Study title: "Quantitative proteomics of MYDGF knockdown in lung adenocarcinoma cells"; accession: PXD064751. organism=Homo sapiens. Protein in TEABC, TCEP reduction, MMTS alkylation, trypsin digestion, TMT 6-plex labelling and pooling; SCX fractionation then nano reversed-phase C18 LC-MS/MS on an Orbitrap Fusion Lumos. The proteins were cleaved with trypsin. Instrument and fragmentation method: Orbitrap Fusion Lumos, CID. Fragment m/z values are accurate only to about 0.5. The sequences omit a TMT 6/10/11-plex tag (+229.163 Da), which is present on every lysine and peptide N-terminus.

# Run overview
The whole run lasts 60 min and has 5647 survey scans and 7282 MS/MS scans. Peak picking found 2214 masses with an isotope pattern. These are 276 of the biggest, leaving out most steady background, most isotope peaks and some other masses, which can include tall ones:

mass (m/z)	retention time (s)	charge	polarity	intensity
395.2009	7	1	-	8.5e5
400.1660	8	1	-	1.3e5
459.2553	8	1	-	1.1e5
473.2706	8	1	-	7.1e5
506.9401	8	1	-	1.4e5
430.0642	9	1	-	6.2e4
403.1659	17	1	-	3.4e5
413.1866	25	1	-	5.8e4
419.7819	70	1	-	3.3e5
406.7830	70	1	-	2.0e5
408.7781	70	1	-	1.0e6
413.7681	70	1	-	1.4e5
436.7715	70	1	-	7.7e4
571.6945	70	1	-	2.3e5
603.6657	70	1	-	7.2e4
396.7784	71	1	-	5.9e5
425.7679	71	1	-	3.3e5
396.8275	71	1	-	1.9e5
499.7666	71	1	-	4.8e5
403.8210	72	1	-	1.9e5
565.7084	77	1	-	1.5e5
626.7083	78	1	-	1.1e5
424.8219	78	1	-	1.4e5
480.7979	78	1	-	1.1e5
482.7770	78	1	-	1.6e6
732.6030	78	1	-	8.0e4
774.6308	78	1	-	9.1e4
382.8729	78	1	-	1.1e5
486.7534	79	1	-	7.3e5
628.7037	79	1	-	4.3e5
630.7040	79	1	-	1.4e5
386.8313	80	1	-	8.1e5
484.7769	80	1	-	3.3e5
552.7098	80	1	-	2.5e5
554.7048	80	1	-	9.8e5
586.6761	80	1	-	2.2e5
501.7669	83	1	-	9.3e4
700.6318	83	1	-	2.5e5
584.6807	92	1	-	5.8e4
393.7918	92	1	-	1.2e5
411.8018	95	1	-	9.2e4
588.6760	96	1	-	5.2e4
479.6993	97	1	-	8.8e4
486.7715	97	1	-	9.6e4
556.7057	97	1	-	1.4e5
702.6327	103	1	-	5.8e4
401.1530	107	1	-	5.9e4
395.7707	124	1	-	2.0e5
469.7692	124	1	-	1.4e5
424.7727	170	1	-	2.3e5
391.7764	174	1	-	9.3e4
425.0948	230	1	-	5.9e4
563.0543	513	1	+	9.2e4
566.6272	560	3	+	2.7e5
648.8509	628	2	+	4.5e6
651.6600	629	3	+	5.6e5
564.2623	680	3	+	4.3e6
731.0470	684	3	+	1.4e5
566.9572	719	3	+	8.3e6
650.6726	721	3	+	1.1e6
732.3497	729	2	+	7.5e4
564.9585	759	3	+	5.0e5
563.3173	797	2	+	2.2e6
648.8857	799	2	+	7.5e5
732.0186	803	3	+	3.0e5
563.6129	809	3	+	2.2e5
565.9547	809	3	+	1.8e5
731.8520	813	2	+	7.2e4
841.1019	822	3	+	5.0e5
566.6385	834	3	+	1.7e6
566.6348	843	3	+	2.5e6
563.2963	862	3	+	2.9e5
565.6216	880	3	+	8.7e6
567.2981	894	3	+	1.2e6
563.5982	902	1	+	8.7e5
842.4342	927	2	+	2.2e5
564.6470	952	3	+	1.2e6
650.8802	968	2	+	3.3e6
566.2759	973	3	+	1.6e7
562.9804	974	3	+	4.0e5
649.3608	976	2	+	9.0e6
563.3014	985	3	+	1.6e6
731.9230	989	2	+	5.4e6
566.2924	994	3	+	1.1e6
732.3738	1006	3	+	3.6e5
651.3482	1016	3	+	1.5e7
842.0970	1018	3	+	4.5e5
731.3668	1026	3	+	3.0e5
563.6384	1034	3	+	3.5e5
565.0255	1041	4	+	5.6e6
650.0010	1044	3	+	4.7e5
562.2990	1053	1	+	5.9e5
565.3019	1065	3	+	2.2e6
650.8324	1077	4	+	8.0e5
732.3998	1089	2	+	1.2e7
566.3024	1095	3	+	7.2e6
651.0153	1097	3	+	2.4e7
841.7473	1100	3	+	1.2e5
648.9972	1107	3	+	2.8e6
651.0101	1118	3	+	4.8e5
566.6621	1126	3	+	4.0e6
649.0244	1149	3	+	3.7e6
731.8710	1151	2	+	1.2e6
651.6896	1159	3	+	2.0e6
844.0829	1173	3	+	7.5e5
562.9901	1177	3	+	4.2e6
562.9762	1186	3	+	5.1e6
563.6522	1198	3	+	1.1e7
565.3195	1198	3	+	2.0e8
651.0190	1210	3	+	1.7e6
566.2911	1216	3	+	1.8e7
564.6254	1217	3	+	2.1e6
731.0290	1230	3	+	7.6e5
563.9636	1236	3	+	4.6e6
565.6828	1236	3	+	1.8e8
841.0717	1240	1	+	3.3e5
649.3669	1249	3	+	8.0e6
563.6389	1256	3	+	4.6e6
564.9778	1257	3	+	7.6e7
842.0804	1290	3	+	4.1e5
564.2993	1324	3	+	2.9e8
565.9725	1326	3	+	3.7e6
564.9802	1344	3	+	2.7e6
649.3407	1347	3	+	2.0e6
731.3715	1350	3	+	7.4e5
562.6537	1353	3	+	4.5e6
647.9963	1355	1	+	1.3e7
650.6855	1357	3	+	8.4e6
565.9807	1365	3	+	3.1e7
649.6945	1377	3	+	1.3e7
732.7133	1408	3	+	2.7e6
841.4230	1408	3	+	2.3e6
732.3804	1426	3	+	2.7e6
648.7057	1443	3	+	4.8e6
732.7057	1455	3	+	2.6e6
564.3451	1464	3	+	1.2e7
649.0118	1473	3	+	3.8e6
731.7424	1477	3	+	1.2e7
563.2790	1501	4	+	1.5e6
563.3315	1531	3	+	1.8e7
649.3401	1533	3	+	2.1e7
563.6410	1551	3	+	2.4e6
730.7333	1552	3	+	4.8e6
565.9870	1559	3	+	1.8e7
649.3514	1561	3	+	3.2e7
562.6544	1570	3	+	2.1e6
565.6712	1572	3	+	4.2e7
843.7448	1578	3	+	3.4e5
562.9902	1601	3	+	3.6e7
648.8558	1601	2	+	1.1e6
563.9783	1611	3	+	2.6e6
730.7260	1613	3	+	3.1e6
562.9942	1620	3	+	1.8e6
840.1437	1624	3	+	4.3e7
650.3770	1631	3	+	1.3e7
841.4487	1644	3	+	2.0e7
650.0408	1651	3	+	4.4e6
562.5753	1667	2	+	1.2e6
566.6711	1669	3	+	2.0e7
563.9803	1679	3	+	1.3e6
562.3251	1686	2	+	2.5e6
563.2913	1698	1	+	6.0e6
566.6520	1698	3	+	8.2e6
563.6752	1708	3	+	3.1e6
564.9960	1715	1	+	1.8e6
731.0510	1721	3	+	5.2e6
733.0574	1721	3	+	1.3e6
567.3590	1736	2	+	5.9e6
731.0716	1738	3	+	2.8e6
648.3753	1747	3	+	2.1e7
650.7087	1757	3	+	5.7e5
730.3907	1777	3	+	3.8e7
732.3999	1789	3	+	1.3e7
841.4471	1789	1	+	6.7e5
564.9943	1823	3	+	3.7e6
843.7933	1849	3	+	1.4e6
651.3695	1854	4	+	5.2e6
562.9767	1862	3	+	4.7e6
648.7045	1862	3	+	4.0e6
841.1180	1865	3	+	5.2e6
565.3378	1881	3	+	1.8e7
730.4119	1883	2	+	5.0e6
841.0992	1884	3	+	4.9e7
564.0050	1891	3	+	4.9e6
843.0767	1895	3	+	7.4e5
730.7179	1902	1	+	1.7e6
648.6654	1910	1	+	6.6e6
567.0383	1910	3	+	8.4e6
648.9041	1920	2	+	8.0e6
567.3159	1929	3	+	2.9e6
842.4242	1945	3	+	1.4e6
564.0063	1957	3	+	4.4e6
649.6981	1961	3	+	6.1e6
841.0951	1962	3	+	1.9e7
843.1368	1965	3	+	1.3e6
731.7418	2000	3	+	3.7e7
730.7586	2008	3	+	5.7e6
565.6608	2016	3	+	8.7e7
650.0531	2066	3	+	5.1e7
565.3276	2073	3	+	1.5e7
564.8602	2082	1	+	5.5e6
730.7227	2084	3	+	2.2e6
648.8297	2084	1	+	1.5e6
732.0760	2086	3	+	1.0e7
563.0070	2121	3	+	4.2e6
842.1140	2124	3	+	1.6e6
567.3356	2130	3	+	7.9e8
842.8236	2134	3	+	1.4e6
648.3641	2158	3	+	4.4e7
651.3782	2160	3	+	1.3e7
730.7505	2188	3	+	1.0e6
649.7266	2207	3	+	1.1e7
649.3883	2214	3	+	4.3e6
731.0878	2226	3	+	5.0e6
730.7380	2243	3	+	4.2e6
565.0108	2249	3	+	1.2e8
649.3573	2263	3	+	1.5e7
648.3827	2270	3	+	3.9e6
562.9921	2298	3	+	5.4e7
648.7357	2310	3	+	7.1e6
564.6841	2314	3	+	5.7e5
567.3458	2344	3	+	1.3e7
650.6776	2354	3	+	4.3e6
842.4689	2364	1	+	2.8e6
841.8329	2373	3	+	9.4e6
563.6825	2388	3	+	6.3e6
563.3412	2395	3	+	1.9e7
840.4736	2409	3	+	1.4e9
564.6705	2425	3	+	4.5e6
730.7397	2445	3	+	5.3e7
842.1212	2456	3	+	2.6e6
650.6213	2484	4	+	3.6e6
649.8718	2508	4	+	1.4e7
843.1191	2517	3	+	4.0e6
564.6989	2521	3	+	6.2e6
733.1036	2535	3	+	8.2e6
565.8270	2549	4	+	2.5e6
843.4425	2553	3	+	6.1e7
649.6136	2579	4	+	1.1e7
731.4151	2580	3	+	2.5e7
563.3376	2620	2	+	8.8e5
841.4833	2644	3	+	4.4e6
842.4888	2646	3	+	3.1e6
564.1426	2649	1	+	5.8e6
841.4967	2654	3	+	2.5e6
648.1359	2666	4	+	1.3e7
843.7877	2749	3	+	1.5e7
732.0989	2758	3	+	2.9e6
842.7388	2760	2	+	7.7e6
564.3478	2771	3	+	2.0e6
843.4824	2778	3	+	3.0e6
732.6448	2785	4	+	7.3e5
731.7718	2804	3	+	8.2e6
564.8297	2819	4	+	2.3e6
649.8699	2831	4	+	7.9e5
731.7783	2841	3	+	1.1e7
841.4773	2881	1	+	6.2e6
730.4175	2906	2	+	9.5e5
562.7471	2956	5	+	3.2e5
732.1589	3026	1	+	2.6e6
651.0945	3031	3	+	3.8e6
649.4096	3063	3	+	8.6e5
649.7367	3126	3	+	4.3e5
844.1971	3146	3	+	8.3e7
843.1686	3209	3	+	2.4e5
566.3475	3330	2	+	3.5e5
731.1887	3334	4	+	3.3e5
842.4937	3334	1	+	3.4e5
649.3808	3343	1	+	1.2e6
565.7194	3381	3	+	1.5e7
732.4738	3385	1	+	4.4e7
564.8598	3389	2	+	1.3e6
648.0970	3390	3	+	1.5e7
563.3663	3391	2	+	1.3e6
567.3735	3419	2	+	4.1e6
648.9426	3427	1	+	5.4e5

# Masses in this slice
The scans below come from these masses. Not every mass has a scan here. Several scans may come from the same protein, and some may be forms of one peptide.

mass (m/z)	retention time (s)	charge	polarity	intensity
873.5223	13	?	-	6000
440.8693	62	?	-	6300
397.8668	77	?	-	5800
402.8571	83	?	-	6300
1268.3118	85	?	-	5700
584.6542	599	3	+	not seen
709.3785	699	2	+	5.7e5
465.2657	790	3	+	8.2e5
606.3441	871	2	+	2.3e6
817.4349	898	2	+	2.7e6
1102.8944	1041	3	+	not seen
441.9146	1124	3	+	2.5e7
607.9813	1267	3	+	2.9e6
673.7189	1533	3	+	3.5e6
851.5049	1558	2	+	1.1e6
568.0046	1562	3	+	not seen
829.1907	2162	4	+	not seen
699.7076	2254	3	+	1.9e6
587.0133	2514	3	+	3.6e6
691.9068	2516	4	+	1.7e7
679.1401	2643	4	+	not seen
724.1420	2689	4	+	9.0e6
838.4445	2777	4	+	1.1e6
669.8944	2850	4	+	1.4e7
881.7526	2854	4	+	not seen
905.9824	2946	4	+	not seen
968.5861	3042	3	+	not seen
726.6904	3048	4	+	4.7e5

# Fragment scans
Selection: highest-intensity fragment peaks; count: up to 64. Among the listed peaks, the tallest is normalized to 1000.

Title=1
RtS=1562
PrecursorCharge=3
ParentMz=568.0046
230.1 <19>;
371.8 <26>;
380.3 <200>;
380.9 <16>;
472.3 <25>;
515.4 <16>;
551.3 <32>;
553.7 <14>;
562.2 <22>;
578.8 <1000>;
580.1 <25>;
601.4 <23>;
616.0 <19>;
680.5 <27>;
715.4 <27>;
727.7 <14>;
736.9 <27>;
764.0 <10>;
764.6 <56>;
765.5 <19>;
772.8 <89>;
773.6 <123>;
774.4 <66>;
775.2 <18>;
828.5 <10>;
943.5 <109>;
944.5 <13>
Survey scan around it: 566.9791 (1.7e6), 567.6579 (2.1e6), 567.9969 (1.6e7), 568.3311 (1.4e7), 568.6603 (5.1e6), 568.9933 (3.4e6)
Peak labels:
380.3 → y4²⁺
943.5 → b6
764.6 → b9²⁺
551.3 → y7²⁺
680.5 → y9²⁺
715.4 → b4
601.4 → b3
562.2 → p-H2O³⁺
944.5 → b6 M+1
828.5 → b5
Putative peptide: LEENIDNIKR - 99%
Protein: DNA repair protein RAD50 (RAD50, Q92878)

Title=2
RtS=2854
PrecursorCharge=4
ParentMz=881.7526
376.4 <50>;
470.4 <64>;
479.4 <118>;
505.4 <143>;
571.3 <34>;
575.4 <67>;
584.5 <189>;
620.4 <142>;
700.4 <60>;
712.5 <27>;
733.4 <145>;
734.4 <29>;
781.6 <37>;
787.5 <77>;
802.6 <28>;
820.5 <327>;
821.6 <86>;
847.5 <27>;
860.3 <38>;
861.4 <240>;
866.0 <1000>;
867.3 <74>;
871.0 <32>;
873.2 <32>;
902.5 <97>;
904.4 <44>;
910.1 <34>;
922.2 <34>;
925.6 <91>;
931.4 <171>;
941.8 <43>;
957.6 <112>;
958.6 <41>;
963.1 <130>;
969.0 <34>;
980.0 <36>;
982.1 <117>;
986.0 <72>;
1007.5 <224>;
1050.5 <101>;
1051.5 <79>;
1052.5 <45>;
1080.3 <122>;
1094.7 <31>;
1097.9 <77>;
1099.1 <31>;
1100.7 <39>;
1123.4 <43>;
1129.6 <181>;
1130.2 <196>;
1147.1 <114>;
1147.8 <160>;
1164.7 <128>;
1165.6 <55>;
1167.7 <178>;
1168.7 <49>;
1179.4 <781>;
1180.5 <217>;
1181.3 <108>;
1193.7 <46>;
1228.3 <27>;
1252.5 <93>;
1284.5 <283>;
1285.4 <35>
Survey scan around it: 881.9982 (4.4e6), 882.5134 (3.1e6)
Peak labels:
1179.4 → b19²⁺
820.5 → y5
1284.5 → b21²⁺
1007.5 → b25³⁺
584.5 → y8²⁺
1129.6 → b18²⁺
1167.7 → y8
931.4 → b23³⁺
733.4 → y4
505.4 → y2
620.4 → y3
1164.7 → b8
1080.3 → b17²⁺
479.4 → y6²⁺
982.1 → b15²⁺
957.6 → y6
1050.5 → b26³⁺
902.5 → b22³⁺
925.6 → b14²⁺
821.6 → y5 M+1
700.4 → b4
1165.6 → b8 M+1
376.4 → y1
1168.7 → y8 M+1
904.4 → b6
958.6 → y6 M+1
571.3 → b3
734.4 → y4 M+1
802.6 → y5-H2O
847.5 → b5
Putative peptide: DLIEFGM(+15.99)IPEFVGRLPVVVPLHSLDEK - 99%
Protein: ATP-dependent clpX-like chaperone, mitochondrial (CLPX, O76031)

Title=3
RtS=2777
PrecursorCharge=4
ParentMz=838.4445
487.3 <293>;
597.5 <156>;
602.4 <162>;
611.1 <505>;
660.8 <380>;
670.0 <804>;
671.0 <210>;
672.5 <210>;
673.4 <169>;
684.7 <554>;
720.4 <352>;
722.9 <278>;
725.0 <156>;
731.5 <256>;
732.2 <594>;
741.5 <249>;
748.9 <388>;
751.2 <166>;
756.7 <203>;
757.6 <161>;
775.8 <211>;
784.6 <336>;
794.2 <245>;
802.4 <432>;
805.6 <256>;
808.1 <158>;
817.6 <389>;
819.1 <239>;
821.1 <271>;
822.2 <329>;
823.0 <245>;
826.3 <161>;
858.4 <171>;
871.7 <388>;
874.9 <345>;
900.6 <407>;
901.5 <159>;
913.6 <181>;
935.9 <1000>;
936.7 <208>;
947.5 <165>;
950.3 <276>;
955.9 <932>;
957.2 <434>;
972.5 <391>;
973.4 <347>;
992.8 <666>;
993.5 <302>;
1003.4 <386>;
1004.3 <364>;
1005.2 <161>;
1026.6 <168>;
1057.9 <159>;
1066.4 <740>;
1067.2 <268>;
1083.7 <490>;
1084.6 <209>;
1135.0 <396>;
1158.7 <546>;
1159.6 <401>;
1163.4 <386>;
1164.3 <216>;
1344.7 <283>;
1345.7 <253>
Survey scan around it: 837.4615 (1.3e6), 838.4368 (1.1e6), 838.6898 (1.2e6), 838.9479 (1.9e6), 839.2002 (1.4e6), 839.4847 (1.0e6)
Peak labels:
935.9 → b16²⁺
670.0 → b17³⁺
1066.4 → y19²⁺
992.8 → y18²⁺
684.7 → b10²⁺
1158.7 → y10
611.1 → b9²⁺
1083.7 → b8
957.2 → y17²⁺
1159.6 → y10 M+1
1135.0 → y20²⁺
972.5 → y9
871.7 → b14²⁺
1163.4 → y21²⁺
822.2 → b13²⁺
487.3 → y5
1344.7 → y11
805.6 → y14²⁺
1345.7 → y11 M+1
741.5 → y12²⁺
672.5 → b4
1084.6 → b8 M+1
913.6 → b6
858.4 → y8
1026.6 → b7
602.4 → y6
Putative peptide: EVLTLQLGHFAGFVGAHWWNQQDAALGR - 99%
Protein: Protein misato homolog 1 (MSTO1, Q9BUK6)

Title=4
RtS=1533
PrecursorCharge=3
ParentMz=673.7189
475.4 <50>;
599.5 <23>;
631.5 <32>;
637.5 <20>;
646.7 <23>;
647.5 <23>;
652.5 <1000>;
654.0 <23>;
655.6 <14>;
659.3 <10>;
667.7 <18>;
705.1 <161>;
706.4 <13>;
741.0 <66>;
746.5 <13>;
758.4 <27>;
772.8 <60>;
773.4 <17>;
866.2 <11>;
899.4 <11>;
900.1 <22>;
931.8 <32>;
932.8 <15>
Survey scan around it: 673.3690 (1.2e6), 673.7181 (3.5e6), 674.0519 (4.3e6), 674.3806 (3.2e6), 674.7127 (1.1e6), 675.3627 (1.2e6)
Peak labels:
772.8 → b12²⁺
475.4 → y2
631.5 → y9²⁺
758.4 → b5
647.5 → y4
Putative peptide: ANEVDRM(+15.99)VLVGDVK - 90%
Protein: Ribose-phosphate pyrophosphokinase 2 (PRPS2, P11908) (or a close relative)

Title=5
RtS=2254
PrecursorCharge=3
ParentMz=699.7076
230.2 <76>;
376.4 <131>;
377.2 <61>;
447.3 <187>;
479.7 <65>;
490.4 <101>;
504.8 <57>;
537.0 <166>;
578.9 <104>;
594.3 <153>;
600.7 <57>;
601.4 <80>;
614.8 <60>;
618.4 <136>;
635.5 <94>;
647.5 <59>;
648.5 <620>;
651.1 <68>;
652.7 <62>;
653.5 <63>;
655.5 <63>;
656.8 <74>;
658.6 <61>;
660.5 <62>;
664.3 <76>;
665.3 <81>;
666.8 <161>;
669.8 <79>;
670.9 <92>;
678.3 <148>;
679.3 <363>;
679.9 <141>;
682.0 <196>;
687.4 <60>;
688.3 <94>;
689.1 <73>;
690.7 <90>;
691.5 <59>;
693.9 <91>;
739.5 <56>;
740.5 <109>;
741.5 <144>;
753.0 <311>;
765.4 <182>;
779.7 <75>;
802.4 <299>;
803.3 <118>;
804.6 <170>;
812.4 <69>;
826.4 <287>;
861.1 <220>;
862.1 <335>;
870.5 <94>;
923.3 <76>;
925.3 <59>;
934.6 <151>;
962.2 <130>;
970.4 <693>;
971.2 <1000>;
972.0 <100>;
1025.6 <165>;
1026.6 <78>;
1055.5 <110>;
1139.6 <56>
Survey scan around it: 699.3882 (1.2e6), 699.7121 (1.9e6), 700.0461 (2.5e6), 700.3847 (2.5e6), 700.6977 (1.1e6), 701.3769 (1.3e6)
Peak labels:
648.5 → y8²⁺
802.4 → b4
861.1 → y11²⁺
765.4 → y4
804.6 → b10²⁺
537.0 → b6²⁺
1025.6 → y6
666.8 → b8²⁺
618.4 → y3
376.4 → y1
803.3 → b4 M+1
1055.5 → b6-NH3
740.5 → b9²⁺
490.4 → y2
693.9 → p-H2O³⁺
601.4 → y3-NH3
1026.6 → y6 M+1
479.7 → b5²⁺
377.2 → b1
687.4 → b3
1139.6 → y7
Putative peptide: FYFDRNPYFQNK - 99%
Protein: Testis-specific Y-encoded-like protein 5 (TSPYL5, Q86VY4)

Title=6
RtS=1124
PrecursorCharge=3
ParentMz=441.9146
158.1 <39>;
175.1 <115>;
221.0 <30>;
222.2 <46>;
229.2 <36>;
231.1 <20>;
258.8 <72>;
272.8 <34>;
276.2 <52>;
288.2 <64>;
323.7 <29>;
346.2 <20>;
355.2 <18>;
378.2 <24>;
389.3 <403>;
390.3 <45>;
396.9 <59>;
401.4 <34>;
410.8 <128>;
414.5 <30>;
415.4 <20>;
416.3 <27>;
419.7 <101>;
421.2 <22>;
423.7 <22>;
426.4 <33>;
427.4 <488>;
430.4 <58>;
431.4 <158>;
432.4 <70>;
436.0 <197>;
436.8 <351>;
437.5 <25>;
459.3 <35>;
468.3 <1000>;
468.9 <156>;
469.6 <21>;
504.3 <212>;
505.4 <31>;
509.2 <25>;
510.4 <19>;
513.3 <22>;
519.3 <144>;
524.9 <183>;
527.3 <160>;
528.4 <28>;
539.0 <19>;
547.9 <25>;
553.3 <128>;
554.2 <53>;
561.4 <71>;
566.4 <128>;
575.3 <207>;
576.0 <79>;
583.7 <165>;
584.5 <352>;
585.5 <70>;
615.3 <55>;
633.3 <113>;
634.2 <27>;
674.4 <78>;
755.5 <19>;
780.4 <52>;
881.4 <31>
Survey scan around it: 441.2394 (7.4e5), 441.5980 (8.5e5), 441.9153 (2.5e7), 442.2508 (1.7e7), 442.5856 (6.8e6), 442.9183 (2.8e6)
Peak labels:
468.3 → b6²⁺
389.3 → y3
504.3 → y4
575.3 → b8²⁺
436.0 → p-H2O³⁺
524.9 → b7²⁺
527.3 → b3-NH3
519.3 → y8²⁺
566.4 → b8-H2O²⁺
410.8 → b5²⁺
175.1 → y1
633.3 → y5
276.2 → y2
780.4 → y6
390.3 → y3 M+1
505.4 → y4 M+1
881.4 → y7
528.4 → b3-NH3 M+1
634.2 → y5 M+1
346.2 → b4²⁺
Putative peptide: GRTFEDITR - 99%
Protein: Solute carrier family 2, facilitated glucose transporter member 14 (SLC2A14, Q8TDB8) (or a close relative)

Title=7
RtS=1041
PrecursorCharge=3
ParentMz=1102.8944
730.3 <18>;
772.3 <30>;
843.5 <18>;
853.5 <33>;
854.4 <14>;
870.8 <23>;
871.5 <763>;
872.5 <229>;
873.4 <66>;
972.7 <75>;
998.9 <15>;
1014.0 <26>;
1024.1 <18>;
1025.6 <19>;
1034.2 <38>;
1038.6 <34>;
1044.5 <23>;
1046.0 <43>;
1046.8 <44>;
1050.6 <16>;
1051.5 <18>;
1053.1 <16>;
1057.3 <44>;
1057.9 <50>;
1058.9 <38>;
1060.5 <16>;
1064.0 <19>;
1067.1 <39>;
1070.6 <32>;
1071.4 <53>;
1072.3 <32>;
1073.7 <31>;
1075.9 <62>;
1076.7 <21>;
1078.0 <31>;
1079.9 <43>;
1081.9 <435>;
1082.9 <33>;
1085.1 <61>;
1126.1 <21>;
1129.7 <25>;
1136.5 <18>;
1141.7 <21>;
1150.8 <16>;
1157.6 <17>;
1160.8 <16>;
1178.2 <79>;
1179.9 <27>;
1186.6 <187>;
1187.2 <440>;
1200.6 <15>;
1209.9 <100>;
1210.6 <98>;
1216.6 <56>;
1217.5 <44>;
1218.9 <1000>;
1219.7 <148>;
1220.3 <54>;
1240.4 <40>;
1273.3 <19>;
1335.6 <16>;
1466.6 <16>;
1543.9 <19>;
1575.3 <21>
Peak labels:
1218.9 → b18²⁺
871.5 → y6
872.5 → y6 M+1
1209.9 → b18-H2O²⁺
1216.6 → b9
1217.5 → b9 M+1
1046.0 → y15²⁺
853.5 → y6-H2O
854.4 → y6-H2O M+1
Putative peptide: NSGQNLEEDM(+15.99)GQSEQKADPPATEK - 90%
Protein: GrpE protein homolog 1, mitochondrial (GRPEL1, Q9HAV7)

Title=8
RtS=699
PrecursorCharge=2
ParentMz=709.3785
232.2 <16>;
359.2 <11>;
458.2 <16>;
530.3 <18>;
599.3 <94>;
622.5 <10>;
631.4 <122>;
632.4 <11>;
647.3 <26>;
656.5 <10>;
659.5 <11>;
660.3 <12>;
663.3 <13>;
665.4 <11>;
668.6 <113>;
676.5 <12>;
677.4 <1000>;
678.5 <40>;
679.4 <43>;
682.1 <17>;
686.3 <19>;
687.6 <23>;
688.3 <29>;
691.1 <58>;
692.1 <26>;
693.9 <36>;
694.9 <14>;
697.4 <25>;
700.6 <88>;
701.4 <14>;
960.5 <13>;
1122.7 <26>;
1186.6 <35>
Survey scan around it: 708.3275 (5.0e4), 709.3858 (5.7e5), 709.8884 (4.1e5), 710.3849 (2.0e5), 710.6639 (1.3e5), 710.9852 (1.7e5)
Peak labels:
700.6 → p-H2O²⁺
1186.6 → b8
458.2 → y4
960.5 → b6
359.2 → b1
Putative peptide: EM(+15.99)ANLRPEGR - 90%
Protein: Rab3 GTPase-activating protein catalytic subunit (RAB3GAP1, Q15042)

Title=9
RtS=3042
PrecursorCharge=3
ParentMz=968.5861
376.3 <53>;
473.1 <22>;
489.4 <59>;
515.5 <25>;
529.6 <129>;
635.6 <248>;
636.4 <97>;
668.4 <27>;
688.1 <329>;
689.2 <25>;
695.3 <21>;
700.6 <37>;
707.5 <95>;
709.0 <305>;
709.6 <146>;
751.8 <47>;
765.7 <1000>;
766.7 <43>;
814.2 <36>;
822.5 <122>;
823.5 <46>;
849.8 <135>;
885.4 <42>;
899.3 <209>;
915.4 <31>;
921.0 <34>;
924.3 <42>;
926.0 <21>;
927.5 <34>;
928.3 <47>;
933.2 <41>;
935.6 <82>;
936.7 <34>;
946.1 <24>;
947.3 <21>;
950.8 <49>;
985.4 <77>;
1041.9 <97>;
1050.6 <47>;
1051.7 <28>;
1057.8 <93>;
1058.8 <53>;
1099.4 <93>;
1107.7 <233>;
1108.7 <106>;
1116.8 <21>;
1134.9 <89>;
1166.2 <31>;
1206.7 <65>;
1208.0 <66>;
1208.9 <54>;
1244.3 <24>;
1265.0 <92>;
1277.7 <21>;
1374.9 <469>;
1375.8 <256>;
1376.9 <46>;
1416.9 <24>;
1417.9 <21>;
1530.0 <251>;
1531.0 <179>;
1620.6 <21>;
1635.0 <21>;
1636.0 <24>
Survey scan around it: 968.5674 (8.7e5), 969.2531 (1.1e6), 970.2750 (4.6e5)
Peak labels:
765.7 → b9²⁺
1374.9 → y11
688.1 → y11²⁺
709.0 → b8²⁺
1375.8 → y11 M+1
1530.0 → b9
635.6 → b7²⁺
1107.7 → y8
899.3 → b12²⁺
1531.0 → b9 M+1
849.8 → b11²⁺
529.6 → b5²⁺
822.5 → y5
1108.7 → y8 M+1
1041.9 → b15²⁺
636.4 → y3
707.5 → y4
1057.8 → b5
1099.4 → b16²⁺
1265.0 → b19²⁺
1134.9 → b17²⁺
935.6 → y6
1206.7 → y9
489.4 → y2
376.3 → y1
1058.8 → b5 M+1
1050.6 → y7
823.5 → y5 M+1
924.3 → y15²⁺
700.6 → b2
814.2 → b10²⁺
936.7 → y6 M+1
1051.7 → y7 M+1
1416.9 → b8
1636.0 → y13 M+1
473.1 → b4²⁺
1635.0 → y13
1417.9 → b8 M+1
1277.7 → y10
Putative peptide: LKPFIPDFIPAVGDIDAFLK - 99%
Protein: Intraflagellar transport protein 46 homolog (IFT46, Q9NQC8)

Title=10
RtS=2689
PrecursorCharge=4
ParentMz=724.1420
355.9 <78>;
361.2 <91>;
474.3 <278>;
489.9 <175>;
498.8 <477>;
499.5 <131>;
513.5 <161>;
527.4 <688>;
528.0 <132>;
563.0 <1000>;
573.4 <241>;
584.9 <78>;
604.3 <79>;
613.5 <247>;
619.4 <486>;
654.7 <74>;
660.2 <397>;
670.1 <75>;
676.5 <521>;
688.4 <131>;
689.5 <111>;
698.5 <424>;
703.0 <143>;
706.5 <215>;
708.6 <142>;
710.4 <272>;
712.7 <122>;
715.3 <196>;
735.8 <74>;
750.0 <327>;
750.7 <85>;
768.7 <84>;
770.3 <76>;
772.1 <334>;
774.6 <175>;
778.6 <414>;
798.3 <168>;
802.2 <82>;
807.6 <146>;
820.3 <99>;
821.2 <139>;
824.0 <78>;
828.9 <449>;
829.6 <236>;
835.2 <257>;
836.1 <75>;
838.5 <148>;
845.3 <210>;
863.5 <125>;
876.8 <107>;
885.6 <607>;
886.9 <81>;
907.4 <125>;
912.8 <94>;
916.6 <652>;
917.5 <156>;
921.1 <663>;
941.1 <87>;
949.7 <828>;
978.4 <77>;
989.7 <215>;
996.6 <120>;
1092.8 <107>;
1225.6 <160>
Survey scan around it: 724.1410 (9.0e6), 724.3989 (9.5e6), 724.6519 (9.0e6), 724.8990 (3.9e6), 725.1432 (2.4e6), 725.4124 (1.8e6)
Peak labels:
563.0 → b8²⁺
949.7 → b16²⁺
527.4 → b7²⁺
921.1 → y17²⁺
916.6 → b6
885.6 → y16²⁺
676.5 → b10²⁺
619.4 → b3
498.8 → y8²⁺
828.9 → y15²⁺
698.5 → y13²⁺
778.6 → b12²⁺
660.2 → y18³⁺
772.1 → y14²⁺
750.0 → b11²⁺
474.3 → y3
710.4 → y5
835.2 → b13²⁺
613.5 → y11²⁺
573.4 → y4
706.5 → b4
989.7 → y18²⁺
1225.6 → y11
917.5 → b6 M+1
838.5 → y6
688.4 → b4-H2O
863.5 → b14²⁺
996.6 → y8
1092.8 → b19²⁺
361.2 → y2
355.9 → y5²⁺
978.4 → b17²⁺
670.1 → y12²⁺
Putative peptide: ELFSPLHALNFGIGGDGTQHVLWR - 99%
Protein: Platelet-activating factor acetylhydrolase IB subunit alpha1 (PAFAH1B3, Q15102)

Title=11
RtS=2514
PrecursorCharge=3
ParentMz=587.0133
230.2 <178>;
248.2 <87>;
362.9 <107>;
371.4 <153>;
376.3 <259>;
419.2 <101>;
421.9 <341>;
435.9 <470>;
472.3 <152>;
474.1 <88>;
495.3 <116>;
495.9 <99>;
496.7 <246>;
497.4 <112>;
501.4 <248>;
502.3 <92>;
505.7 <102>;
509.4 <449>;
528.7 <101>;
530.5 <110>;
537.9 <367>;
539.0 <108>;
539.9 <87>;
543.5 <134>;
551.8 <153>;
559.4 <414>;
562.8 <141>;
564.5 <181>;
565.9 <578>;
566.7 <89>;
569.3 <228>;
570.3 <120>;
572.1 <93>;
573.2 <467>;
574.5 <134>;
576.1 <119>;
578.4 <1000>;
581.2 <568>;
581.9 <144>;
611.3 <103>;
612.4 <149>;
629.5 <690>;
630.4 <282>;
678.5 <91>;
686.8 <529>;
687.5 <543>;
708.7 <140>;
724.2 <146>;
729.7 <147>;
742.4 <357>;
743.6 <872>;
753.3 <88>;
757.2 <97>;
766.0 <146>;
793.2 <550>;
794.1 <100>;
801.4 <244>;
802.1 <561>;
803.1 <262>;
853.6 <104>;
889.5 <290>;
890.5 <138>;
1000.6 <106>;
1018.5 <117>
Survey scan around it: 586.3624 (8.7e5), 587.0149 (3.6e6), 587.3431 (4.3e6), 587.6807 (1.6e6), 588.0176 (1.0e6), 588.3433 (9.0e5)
Peak labels:
743.6 → b11²⁺
629.5 → y5
565.9 → b8²⁺
581.2 → p-H2O³⁺
793.2 → b12²⁺
686.8 → b10²⁺
435.9 → b6²⁺
509.4 → b7²⁺
742.4 → y6
889.5 → y7
630.4 → y5 M+1
501.4 → y4
371.4 → b5²⁺
612.4 → y5-NH3
890.5 → y7 M+1
1018.5 → y8
497.4 → b3-NH3
611.3 → y5-H2O
502.3 → y4 M+1
Putative peptide: RAGLNEFIQNLVR - 99%
Protein: Serine/threonine-protein kinase Sgk3 (SGK3, Q96BR1)

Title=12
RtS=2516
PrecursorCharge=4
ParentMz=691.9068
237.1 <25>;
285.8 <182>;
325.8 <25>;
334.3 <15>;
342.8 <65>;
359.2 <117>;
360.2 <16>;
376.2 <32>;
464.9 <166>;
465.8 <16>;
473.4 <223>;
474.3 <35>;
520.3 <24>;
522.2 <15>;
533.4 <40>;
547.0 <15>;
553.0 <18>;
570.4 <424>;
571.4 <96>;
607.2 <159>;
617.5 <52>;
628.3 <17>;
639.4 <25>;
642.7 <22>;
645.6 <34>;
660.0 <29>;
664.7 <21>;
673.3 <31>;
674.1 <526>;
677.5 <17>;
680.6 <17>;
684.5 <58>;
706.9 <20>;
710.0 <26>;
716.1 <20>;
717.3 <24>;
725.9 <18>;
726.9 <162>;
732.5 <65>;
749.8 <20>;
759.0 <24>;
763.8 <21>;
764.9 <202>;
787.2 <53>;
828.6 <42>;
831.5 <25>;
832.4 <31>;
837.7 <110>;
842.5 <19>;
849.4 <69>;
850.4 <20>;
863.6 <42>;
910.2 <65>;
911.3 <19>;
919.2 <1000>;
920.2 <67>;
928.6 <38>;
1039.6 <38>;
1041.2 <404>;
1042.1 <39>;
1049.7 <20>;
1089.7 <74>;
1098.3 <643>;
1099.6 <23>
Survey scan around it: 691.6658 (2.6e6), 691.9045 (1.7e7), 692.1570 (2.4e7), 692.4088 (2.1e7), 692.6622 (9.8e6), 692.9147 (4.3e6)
Peak labels:
919.2 → b11²⁺
1098.3 → b14²⁺
674.1 → b7²⁺
570.4 → y3
1041.2 → b13²⁺
473.4 → y2
285.8 → y3²⁺
464.9 → y6²⁺
359.2 → y1-NH3
837.7 → b10²⁺
571.4 → y3 M+1
342.8 → y4²⁺
684.5 → y4
787.2 → b9²⁺
928.6 → y6
474.3 → y2 M+1
376.2 → y1
710.0 → y10²⁺
831.5 → y5
360.2 → y1-NH3 M+1
Putative peptide: YQLEIKIPETYPFNPPK - 99%
Protein: Ubiquitin-conjugating enzyme E2 K (UBE2K, P61086)

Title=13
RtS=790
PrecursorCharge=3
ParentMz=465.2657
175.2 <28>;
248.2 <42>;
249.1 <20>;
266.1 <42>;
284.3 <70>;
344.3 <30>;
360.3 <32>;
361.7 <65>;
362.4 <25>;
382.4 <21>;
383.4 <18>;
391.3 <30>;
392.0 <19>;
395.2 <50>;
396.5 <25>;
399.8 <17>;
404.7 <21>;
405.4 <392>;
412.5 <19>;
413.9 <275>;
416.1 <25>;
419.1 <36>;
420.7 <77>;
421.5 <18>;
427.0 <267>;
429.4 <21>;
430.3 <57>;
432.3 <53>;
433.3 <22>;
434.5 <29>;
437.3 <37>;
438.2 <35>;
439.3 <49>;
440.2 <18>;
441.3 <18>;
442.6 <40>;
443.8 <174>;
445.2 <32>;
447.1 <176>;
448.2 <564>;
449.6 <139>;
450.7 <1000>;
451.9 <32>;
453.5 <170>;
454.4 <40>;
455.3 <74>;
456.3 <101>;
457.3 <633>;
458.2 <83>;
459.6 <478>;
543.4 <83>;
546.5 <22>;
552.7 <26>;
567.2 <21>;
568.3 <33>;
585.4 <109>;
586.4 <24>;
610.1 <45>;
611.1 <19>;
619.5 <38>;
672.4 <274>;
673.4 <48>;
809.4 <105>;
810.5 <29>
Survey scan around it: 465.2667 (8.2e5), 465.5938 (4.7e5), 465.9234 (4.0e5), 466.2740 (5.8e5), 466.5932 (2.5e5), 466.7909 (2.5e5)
Peak labels:
457.3 → y4
459.6 → p-H2O³⁺
405.4 → b5²⁺
672.4 → b4
585.4 → y5
809.4 → b5
543.4 → b3
458.2 → y4 M+1
361.7 → y6²⁺
430.3 → b2
439.3 → y4-H2O
673.4 → b4 M+1
360.3 → y3
810.5 → b5 M+1
175.2 → y1
586.4 → y5 M+1
546.5 → b8²⁺
440.2 → y4-H2O M+1
Putative peptide: TVLEHQPGQR - 99%
Protein: Polycomb protein SCMH1 (SCMH1, Q96GD3)

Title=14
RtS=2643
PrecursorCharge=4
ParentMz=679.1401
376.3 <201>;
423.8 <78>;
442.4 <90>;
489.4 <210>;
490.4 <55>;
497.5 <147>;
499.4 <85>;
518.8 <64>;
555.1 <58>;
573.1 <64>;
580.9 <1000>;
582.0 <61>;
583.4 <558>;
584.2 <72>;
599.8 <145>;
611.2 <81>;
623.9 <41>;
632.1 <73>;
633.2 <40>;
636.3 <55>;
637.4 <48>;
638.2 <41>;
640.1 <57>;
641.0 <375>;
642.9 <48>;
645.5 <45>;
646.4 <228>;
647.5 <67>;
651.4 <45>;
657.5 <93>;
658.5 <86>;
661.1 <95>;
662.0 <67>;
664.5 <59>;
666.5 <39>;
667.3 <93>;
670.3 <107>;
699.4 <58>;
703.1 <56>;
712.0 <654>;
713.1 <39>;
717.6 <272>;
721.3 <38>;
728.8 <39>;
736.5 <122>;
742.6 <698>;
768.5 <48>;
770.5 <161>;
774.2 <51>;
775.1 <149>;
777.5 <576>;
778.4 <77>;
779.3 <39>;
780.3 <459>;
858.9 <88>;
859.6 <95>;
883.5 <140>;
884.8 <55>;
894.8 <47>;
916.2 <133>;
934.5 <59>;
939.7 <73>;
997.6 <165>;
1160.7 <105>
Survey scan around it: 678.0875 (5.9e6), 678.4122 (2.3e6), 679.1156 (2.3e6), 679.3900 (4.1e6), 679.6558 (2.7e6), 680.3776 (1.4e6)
Peak labels:
580.9 → b8²⁺
712.0 → y9²⁺
777.5 → y10²⁺
583.4 → y6²⁺
641.0 → y7²⁺
717.6 → b11²⁺
646.4 → b9²⁺
489.4 → y2
376.3 → y1
997.6 → b7
770.5 → b5
775.1 → b12²⁺
497.5 → y4²⁺
883.5 → b6
916.2 → y12²⁺
1160.7 → b8
442.4 → b6²⁺
858.9 → y11²⁺
499.4 → b7²⁺
611.2 → y12³⁺
423.8 → y3²⁺
934.5 → b15²⁺
699.4 → b4
490.4 → y2 M+1
Putative peptide: LNLEAINYMAADGDFKIK - 99%
Protein: Galectin-1 (LGALS1, P09382)

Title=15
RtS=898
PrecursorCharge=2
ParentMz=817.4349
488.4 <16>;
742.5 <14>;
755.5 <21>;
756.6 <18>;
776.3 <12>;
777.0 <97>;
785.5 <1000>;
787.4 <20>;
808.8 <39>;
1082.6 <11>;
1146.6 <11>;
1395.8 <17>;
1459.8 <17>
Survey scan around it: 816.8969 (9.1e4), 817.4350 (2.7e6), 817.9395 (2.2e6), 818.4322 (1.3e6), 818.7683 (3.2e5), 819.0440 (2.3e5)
Peak labels:
808.8 → p-H2O²⁺
1459.8 → b10
488.4 → y4
1146.6 → b7
Putative peptide: LRQENM(+15.99)ELAER - 90%
Protein: Alpha-taxilin (TXLNA, P40222)

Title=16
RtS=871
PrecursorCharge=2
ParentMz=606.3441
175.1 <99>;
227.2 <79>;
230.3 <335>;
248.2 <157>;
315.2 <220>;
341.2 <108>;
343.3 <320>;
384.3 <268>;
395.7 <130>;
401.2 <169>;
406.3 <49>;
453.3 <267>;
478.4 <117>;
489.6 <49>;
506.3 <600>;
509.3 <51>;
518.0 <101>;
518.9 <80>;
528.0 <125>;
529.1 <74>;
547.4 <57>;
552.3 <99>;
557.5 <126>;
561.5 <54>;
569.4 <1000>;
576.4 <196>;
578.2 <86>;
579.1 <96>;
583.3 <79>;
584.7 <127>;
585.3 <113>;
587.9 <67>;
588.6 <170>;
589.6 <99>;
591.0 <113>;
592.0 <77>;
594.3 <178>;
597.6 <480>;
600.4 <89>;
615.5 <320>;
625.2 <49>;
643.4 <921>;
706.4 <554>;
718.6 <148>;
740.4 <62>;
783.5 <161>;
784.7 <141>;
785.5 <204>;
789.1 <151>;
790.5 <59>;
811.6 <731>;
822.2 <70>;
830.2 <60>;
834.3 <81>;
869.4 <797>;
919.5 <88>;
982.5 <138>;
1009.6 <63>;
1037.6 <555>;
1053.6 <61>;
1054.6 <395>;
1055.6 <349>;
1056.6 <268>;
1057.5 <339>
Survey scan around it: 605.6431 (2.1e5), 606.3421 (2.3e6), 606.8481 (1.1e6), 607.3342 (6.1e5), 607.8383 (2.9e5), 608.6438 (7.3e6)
Peak labels:
569.4 → y5
643.4 → b3
869.4 → y7
811.6 → b5
506.3 → b2
1037.6 → b7
706.4 → y6
597.6 → p-H2O²⁺
343.3 → b1
615.5 → a3
384.3 → y3-NH3
315.2 → a1
401.2 → y3
783.5 → a5
478.4 → a2
552.3 → y5-NH3
175.1 → y1
1009.6 → a7
740.4 → b4
406.3 → b5²⁺
Putative peptide: LYHPAPER - 99%
Protein: UPF0598 protein C8orf82 (C8orf82, Q6P1X6)

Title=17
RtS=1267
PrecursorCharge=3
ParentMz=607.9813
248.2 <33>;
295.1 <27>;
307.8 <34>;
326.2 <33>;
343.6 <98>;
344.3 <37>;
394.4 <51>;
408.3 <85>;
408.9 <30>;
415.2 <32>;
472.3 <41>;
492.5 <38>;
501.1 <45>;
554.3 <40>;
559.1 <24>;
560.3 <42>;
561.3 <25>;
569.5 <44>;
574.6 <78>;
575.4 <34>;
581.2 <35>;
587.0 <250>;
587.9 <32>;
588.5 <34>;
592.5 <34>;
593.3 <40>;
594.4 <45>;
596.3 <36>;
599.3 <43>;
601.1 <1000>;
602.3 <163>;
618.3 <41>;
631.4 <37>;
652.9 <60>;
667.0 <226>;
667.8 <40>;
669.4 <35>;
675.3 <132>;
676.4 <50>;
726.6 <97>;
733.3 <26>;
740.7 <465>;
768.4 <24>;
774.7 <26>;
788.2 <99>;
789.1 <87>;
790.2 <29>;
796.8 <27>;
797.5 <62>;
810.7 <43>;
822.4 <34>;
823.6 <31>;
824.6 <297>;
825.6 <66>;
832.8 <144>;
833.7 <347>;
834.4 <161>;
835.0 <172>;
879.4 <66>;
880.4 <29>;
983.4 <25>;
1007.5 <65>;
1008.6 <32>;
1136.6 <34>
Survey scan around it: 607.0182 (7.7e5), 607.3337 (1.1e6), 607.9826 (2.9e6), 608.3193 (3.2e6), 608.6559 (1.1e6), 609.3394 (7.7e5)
Peak labels:
740.7 → b13²⁺
824.6 → b15²⁺
667.0 → b12²⁺
675.3 → y7
343.6 → b5²⁺
408.3 → b6²⁺
879.4 → y9
1007.5 → y10
676.4 → y7 M+1
618.3 → y6
554.3 → b4-NH3
344.3 → b2
631.4 → b11²⁺
669.4 → b5-NH3
1136.6 → y11
822.4 → y8
415.2 → b3
1008.6 → y10 M+1
880.4 → y9 M+1
768.4 → y15²⁺
Putative peptide: GGARDEQGFGGAFPAR - 99%
Protein: Mitochondrial outer membrane protein SLC25A46 (SLC25A46, Q96AG3)

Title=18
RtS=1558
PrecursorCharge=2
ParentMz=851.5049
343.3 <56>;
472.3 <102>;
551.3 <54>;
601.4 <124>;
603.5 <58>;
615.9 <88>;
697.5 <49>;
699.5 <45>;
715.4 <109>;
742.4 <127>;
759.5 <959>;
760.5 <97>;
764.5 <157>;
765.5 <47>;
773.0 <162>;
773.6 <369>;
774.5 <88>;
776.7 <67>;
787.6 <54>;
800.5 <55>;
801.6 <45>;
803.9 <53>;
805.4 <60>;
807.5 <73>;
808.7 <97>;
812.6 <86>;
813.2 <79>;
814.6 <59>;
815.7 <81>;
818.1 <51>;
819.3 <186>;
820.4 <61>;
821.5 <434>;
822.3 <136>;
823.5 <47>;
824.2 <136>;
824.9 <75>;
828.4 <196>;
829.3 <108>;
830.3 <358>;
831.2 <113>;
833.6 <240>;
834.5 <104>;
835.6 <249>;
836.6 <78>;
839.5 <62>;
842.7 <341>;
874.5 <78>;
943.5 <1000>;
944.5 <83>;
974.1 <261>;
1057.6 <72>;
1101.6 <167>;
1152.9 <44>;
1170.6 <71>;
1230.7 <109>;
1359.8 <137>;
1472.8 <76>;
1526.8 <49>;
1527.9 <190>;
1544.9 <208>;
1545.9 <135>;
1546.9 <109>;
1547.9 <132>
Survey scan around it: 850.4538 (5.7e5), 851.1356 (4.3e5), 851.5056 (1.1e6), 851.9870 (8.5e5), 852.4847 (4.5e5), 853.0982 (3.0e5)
Same neutral mass as scan 1, in a different charge state and at about the same time. The peaks in common include scan 1's b3, b4, b5, b6, b9²⁺ and y7²⁺.
Peak labels:
943.5 → b6
759.5 → y4
842.7 → p-H2O²⁺
828.4 → b5
1527.9 → b9
1101.6 → y7
764.5 → b9²⁺
1359.8 → y9
742.4 → y4-NH3
601.4 → b3
715.4 → b4
1230.7 → y8
829.3 → b5 M+1
472.3 → b2
760.5 → y4 M+1
615.9 → y8²⁺
944.5 → b6 M+1
874.5 → y5
1057.6 → b7
1170.6 → b8
343.3 → b1
800.5 → a5
551.3 → y7²⁺
697.5 → b4-H2O
Putative peptide: LEENIDNIKR - 99%
Protein: DNA repair protein RAD50 (RAD50, Q92878)

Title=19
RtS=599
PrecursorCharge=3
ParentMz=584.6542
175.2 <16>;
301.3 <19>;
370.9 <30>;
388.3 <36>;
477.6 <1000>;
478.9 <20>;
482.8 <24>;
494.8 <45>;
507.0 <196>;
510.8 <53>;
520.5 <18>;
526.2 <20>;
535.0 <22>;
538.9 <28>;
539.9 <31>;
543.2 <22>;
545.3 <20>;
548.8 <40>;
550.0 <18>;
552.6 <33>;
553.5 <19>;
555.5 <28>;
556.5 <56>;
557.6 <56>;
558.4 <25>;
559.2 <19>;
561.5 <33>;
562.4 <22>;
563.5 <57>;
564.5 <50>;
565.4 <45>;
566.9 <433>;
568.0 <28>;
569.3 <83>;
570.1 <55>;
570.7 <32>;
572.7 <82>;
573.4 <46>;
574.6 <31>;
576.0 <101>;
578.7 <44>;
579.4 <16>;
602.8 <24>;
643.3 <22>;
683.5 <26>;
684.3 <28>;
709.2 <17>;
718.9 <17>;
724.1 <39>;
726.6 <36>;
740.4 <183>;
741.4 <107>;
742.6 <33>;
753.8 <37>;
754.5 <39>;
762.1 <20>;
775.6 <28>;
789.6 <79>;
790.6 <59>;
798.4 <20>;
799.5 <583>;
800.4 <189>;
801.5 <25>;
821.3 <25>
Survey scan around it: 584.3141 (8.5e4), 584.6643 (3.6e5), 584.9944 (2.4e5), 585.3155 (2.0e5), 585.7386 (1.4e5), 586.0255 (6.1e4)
Peak labels:
477.6 → y9²⁺
799.5 → b6
507.0 → b8²⁺
800.4 → b6 M+1
740.4 → y7
741.4 → y7 M+1
556.5 → b4
388.3 → b2
726.6 → y14²⁺
370.9 → y7²⁺
684.3 → b5
555.5 → b9²⁺
643.3 → y6
535.0 → y10²⁺
Putative peptide: ASPAQDGRPPQTAAR - 99%
Protein: Microtubule-associated protein tau (MAPT, P10636)

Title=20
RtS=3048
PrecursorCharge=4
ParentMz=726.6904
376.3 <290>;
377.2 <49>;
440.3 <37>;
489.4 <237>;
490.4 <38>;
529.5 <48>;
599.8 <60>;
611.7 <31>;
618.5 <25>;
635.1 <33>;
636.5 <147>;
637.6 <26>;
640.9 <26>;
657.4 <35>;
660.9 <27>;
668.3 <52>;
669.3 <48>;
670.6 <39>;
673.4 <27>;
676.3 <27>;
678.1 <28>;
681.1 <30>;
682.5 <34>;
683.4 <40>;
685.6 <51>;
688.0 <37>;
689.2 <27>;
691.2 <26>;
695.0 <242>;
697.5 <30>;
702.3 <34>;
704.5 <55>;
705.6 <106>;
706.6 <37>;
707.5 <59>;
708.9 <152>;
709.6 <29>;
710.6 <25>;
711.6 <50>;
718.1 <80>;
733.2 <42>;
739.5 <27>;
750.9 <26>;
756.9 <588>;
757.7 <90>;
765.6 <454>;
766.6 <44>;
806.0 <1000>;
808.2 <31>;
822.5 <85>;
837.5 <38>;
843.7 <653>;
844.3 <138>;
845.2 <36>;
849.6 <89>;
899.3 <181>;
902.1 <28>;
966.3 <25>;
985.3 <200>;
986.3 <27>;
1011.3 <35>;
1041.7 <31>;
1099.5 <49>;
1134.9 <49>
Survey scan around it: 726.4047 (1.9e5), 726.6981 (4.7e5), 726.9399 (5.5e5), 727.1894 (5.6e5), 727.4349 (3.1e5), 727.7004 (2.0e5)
The same neutral mass as scan 9, in a different charge state and at about the same time. Recurring here: scan 9's b15²⁺, b17²⁺, y1, y2, y3, y4, y5 and y11²⁺.
Peak labels:
765.6 → b9²⁺
376.3 → y1
489.4 → y2
985.3 → b14²⁺
899.3 → b12²⁺
708.9 → b8²⁺
636.5 → y3
849.6 → b11²⁺
822.5 → y5
707.5 → y4
377.2 → y1 M+1
1134.9 → b17²⁺
490.4 → y2 M+1
688.0 → y11²⁺
682.5 → b2-H2O
1041.7 → b15²⁺
637.6 → y3 M+1
Putative peptide: LKPFIPDFIPAVGDIDAFLK - 99%
Protein: Intraflagellar transport protein 46 homolog (IFT46, Q9NQC8)

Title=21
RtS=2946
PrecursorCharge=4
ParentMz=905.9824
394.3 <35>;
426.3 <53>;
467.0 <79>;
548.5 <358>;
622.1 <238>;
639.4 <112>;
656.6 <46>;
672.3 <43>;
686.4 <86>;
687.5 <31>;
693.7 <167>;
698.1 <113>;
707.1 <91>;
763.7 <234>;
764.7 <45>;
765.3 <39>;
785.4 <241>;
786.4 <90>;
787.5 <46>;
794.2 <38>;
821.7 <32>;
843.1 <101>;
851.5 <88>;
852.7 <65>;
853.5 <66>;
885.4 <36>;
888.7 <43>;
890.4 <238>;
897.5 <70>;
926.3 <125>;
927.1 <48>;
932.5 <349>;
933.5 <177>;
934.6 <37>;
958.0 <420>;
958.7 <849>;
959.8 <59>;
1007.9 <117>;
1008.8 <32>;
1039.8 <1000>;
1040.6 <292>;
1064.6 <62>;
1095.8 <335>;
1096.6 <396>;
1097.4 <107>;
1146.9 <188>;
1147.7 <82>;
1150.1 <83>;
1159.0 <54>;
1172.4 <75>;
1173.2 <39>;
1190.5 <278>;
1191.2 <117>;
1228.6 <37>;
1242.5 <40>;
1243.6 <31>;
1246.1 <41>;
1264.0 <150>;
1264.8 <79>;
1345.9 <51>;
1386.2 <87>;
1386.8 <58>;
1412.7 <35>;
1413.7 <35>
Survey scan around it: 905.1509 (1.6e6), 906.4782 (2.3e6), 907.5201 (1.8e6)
Peak labels:
1039.8 → y15²⁺
958.0 → y14²⁺
548.5 → y7²⁺ or b7²⁺
932.5 → b6
1095.8 → y7 or b7
1190.5 → y18²⁺
785.4 → b5
622.1 → b8²⁺
1146.9 → y17²⁺
933.5 → b6 M+1
693.7 → y15³⁺
1264.0 → y19²⁺ or b19²⁺
639.4 → y14³⁺
843.1 → y19³⁺
786.4 → b5 M+1
851.5 → y5
1386.2 → b21²⁺
686.4 → b4
426.3 → y5²⁺
1242.5 → b8
1412.7 → b10-H2O
687.5 → b4 M+1
1243.6 → b8 M+1
Putative peptide: NNIDVFYFSTLYPLHILFVEDGKM(+15.99)DR - 90%
Protein: AP-1 complex subunit beta-1 (AP1B1, Q10567)

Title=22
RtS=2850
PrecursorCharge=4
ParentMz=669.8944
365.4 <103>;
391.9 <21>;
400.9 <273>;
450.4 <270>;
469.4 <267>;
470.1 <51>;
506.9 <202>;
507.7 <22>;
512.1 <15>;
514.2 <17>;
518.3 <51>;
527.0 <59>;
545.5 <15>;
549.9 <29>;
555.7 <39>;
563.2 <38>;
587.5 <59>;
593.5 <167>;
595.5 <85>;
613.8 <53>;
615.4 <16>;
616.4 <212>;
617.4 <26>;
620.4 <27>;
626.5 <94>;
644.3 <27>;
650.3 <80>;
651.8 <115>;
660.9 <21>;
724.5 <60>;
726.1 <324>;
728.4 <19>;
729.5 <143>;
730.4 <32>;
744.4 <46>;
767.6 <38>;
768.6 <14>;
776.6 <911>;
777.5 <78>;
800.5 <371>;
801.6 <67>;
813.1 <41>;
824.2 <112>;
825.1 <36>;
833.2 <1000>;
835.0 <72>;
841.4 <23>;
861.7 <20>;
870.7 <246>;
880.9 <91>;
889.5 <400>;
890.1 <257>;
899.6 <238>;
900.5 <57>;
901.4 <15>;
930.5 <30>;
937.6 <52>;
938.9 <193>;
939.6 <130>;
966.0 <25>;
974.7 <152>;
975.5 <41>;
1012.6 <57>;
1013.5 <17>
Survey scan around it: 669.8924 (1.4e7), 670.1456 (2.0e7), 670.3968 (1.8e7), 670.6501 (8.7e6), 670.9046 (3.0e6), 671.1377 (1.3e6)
Peak labels:
833.2 → y14²⁺
776.6 → y13²⁺
889.5 → y15²⁺
800.5 → b6
726.1 → y12²⁺
400.9 → b6²⁺
450.4 → b7²⁺
469.4 → y8²⁺
870.7 → b14²⁺
899.6 → b7
616.4 → b4
506.9 → b8²⁺
938.9 → y16²⁺
593.5 → y15³⁺
974.7 → y17²⁺
729.5 → b5
651.8 → b16³⁺
824.2 → y14-H2O²⁺
365.4 → b5²⁺
626.5 → y16³⁺
595.5 → y10²⁺
801.6 → b6 M+1
724.5 → y6
900.5 → b7 M+1
937.6 → y8
813.1 → b13²⁺
730.4 → b5 M+1
617.4 → b4 M+1
Putative peptide: TLTAIAVILTNFHDGRPLPIER - 99%
Protein: Helicase-like transcription factor (HLTF, Q14527)

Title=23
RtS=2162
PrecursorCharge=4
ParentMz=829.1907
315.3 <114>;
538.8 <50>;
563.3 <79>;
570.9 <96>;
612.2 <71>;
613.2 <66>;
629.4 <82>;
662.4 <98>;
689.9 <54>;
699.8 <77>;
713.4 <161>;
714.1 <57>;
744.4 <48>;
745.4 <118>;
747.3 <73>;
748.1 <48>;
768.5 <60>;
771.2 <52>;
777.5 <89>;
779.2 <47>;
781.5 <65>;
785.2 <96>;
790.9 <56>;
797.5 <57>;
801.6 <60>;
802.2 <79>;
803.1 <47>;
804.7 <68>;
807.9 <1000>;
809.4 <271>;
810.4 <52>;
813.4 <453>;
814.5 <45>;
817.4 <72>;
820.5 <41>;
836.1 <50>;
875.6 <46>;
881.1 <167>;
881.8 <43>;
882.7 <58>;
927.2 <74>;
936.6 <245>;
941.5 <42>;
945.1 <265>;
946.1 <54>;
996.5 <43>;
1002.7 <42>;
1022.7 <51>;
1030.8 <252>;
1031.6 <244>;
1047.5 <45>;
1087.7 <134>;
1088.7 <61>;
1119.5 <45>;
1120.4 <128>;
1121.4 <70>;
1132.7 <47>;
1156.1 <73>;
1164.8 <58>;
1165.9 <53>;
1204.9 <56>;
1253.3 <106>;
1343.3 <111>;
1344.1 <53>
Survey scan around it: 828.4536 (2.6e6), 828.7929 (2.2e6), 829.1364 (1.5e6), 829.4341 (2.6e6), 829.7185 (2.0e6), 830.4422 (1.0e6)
Peak labels:
809.4 → b5
945.1 → y18²⁺
1030.8 → y20²⁺
881.1 → y17²⁺
713.4 → b11²⁺
1087.7 → y21²⁺
1120.4 → b19-H2O²⁺ or b19-NH3²⁺
315.3 → y6²⁺
1343.3 → b23²⁺
1253.3 → y24²⁺
662.4 → b4
570.9 → b8²⁺
777.5 → b12²⁺
629.4 → y6
563.3 → b3
1156.1 → y22²⁺
612.2 → y6-NH3
882.7 → b14²⁺
810.4 → b5 M+1
744.4 → y7
1002.7 → y19²⁺
Putative peptide: YVAVM(+15.99)PPHIGDQPLTGAYTVTLDGRGPSR - 99%
Protein: Flavin reductase (NADPH) (BLVRB, P30043)

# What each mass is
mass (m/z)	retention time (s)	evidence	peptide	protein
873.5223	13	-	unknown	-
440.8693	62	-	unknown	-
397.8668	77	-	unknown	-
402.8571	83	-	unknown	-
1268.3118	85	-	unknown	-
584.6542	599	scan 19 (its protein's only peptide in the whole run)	ASPAQDGRPPQTAAR	MAPT (rests on one peptide)
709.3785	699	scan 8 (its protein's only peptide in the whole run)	EM(+15.99)ANLRPEGR	RAB3GAP1 (rests on one peptide)
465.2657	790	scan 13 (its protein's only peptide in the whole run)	TVLEHQPGQR	SCMH1 (rests on one peptide)
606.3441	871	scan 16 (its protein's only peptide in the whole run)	LYHPAPER	C8orf82 (rests on one peptide)
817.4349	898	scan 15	LRQENM(+15.99)ELAER	TXLNA
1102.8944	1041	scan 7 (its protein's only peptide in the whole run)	NSGQNLEEDM(+15.99)GQSEQKADPPATEK	GRPEL1 (rests on one peptide)
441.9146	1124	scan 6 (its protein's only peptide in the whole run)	GRTFEDITR	SLC2A14 (or a close relative) (rests on one peptide)
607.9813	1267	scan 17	GGARDEQGFGGAFPAR	SLC25A46
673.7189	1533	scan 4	ANEVDRM(+15.99)VLVGDVK	PRPS2 (or a close relative)
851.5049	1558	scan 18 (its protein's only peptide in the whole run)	LEENIDNIKR	RAD50 (rests on one peptide)
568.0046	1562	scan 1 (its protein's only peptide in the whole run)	LEENIDNIKR	RAD50 (rests on one peptide)
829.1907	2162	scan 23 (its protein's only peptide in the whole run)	YVAVM(+15.99)PPHIGDQPLTGAYTVTLDGRGPSR	BLVRB (rests on one peptide)
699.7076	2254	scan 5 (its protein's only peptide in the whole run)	FYFDRNPYFQNK	TSPYL5 (rests on one peptide)
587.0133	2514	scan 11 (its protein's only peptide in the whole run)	RAGLNEFIQNLVR	SGK3 (rests on one peptide)
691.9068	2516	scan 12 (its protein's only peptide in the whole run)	YQLEIKIPETYPFNPPK	UBE2K (rests on one peptide)
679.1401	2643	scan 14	LNLEAINYMAADGDFKIK	LGALS1
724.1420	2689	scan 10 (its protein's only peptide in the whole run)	ELFSPLHALNFGIGGDGTQHVLWR	PAFAH1B3 (rests on one peptide)
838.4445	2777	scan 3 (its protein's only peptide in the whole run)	EVLTLQLGHFAGFVGAHWWNQQDAALGR	MSTO1 (rests on one peptide)
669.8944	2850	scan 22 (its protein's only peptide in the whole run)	TLTAIAVILTNFHDGRPLPIER	HLTF (rests on one peptide)
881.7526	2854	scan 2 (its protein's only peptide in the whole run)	DLIEFGM(+15.99)IPEFVGRLPVVVPLHSLDEK	CLPX (rests on one peptide)
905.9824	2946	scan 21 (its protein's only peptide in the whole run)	NNIDVFYFSTLYPLHILFVEDGKM(+15.99)DR	AP1B1 (rests on one peptide)
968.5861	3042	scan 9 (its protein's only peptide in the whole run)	LKPFIPDFIPAVGDIDAFLK	IFT46 (rests on one peptide)
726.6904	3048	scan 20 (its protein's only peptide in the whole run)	LKPFIPDFIPAVGDIDAFLK	IFT46 (rests on one peptide)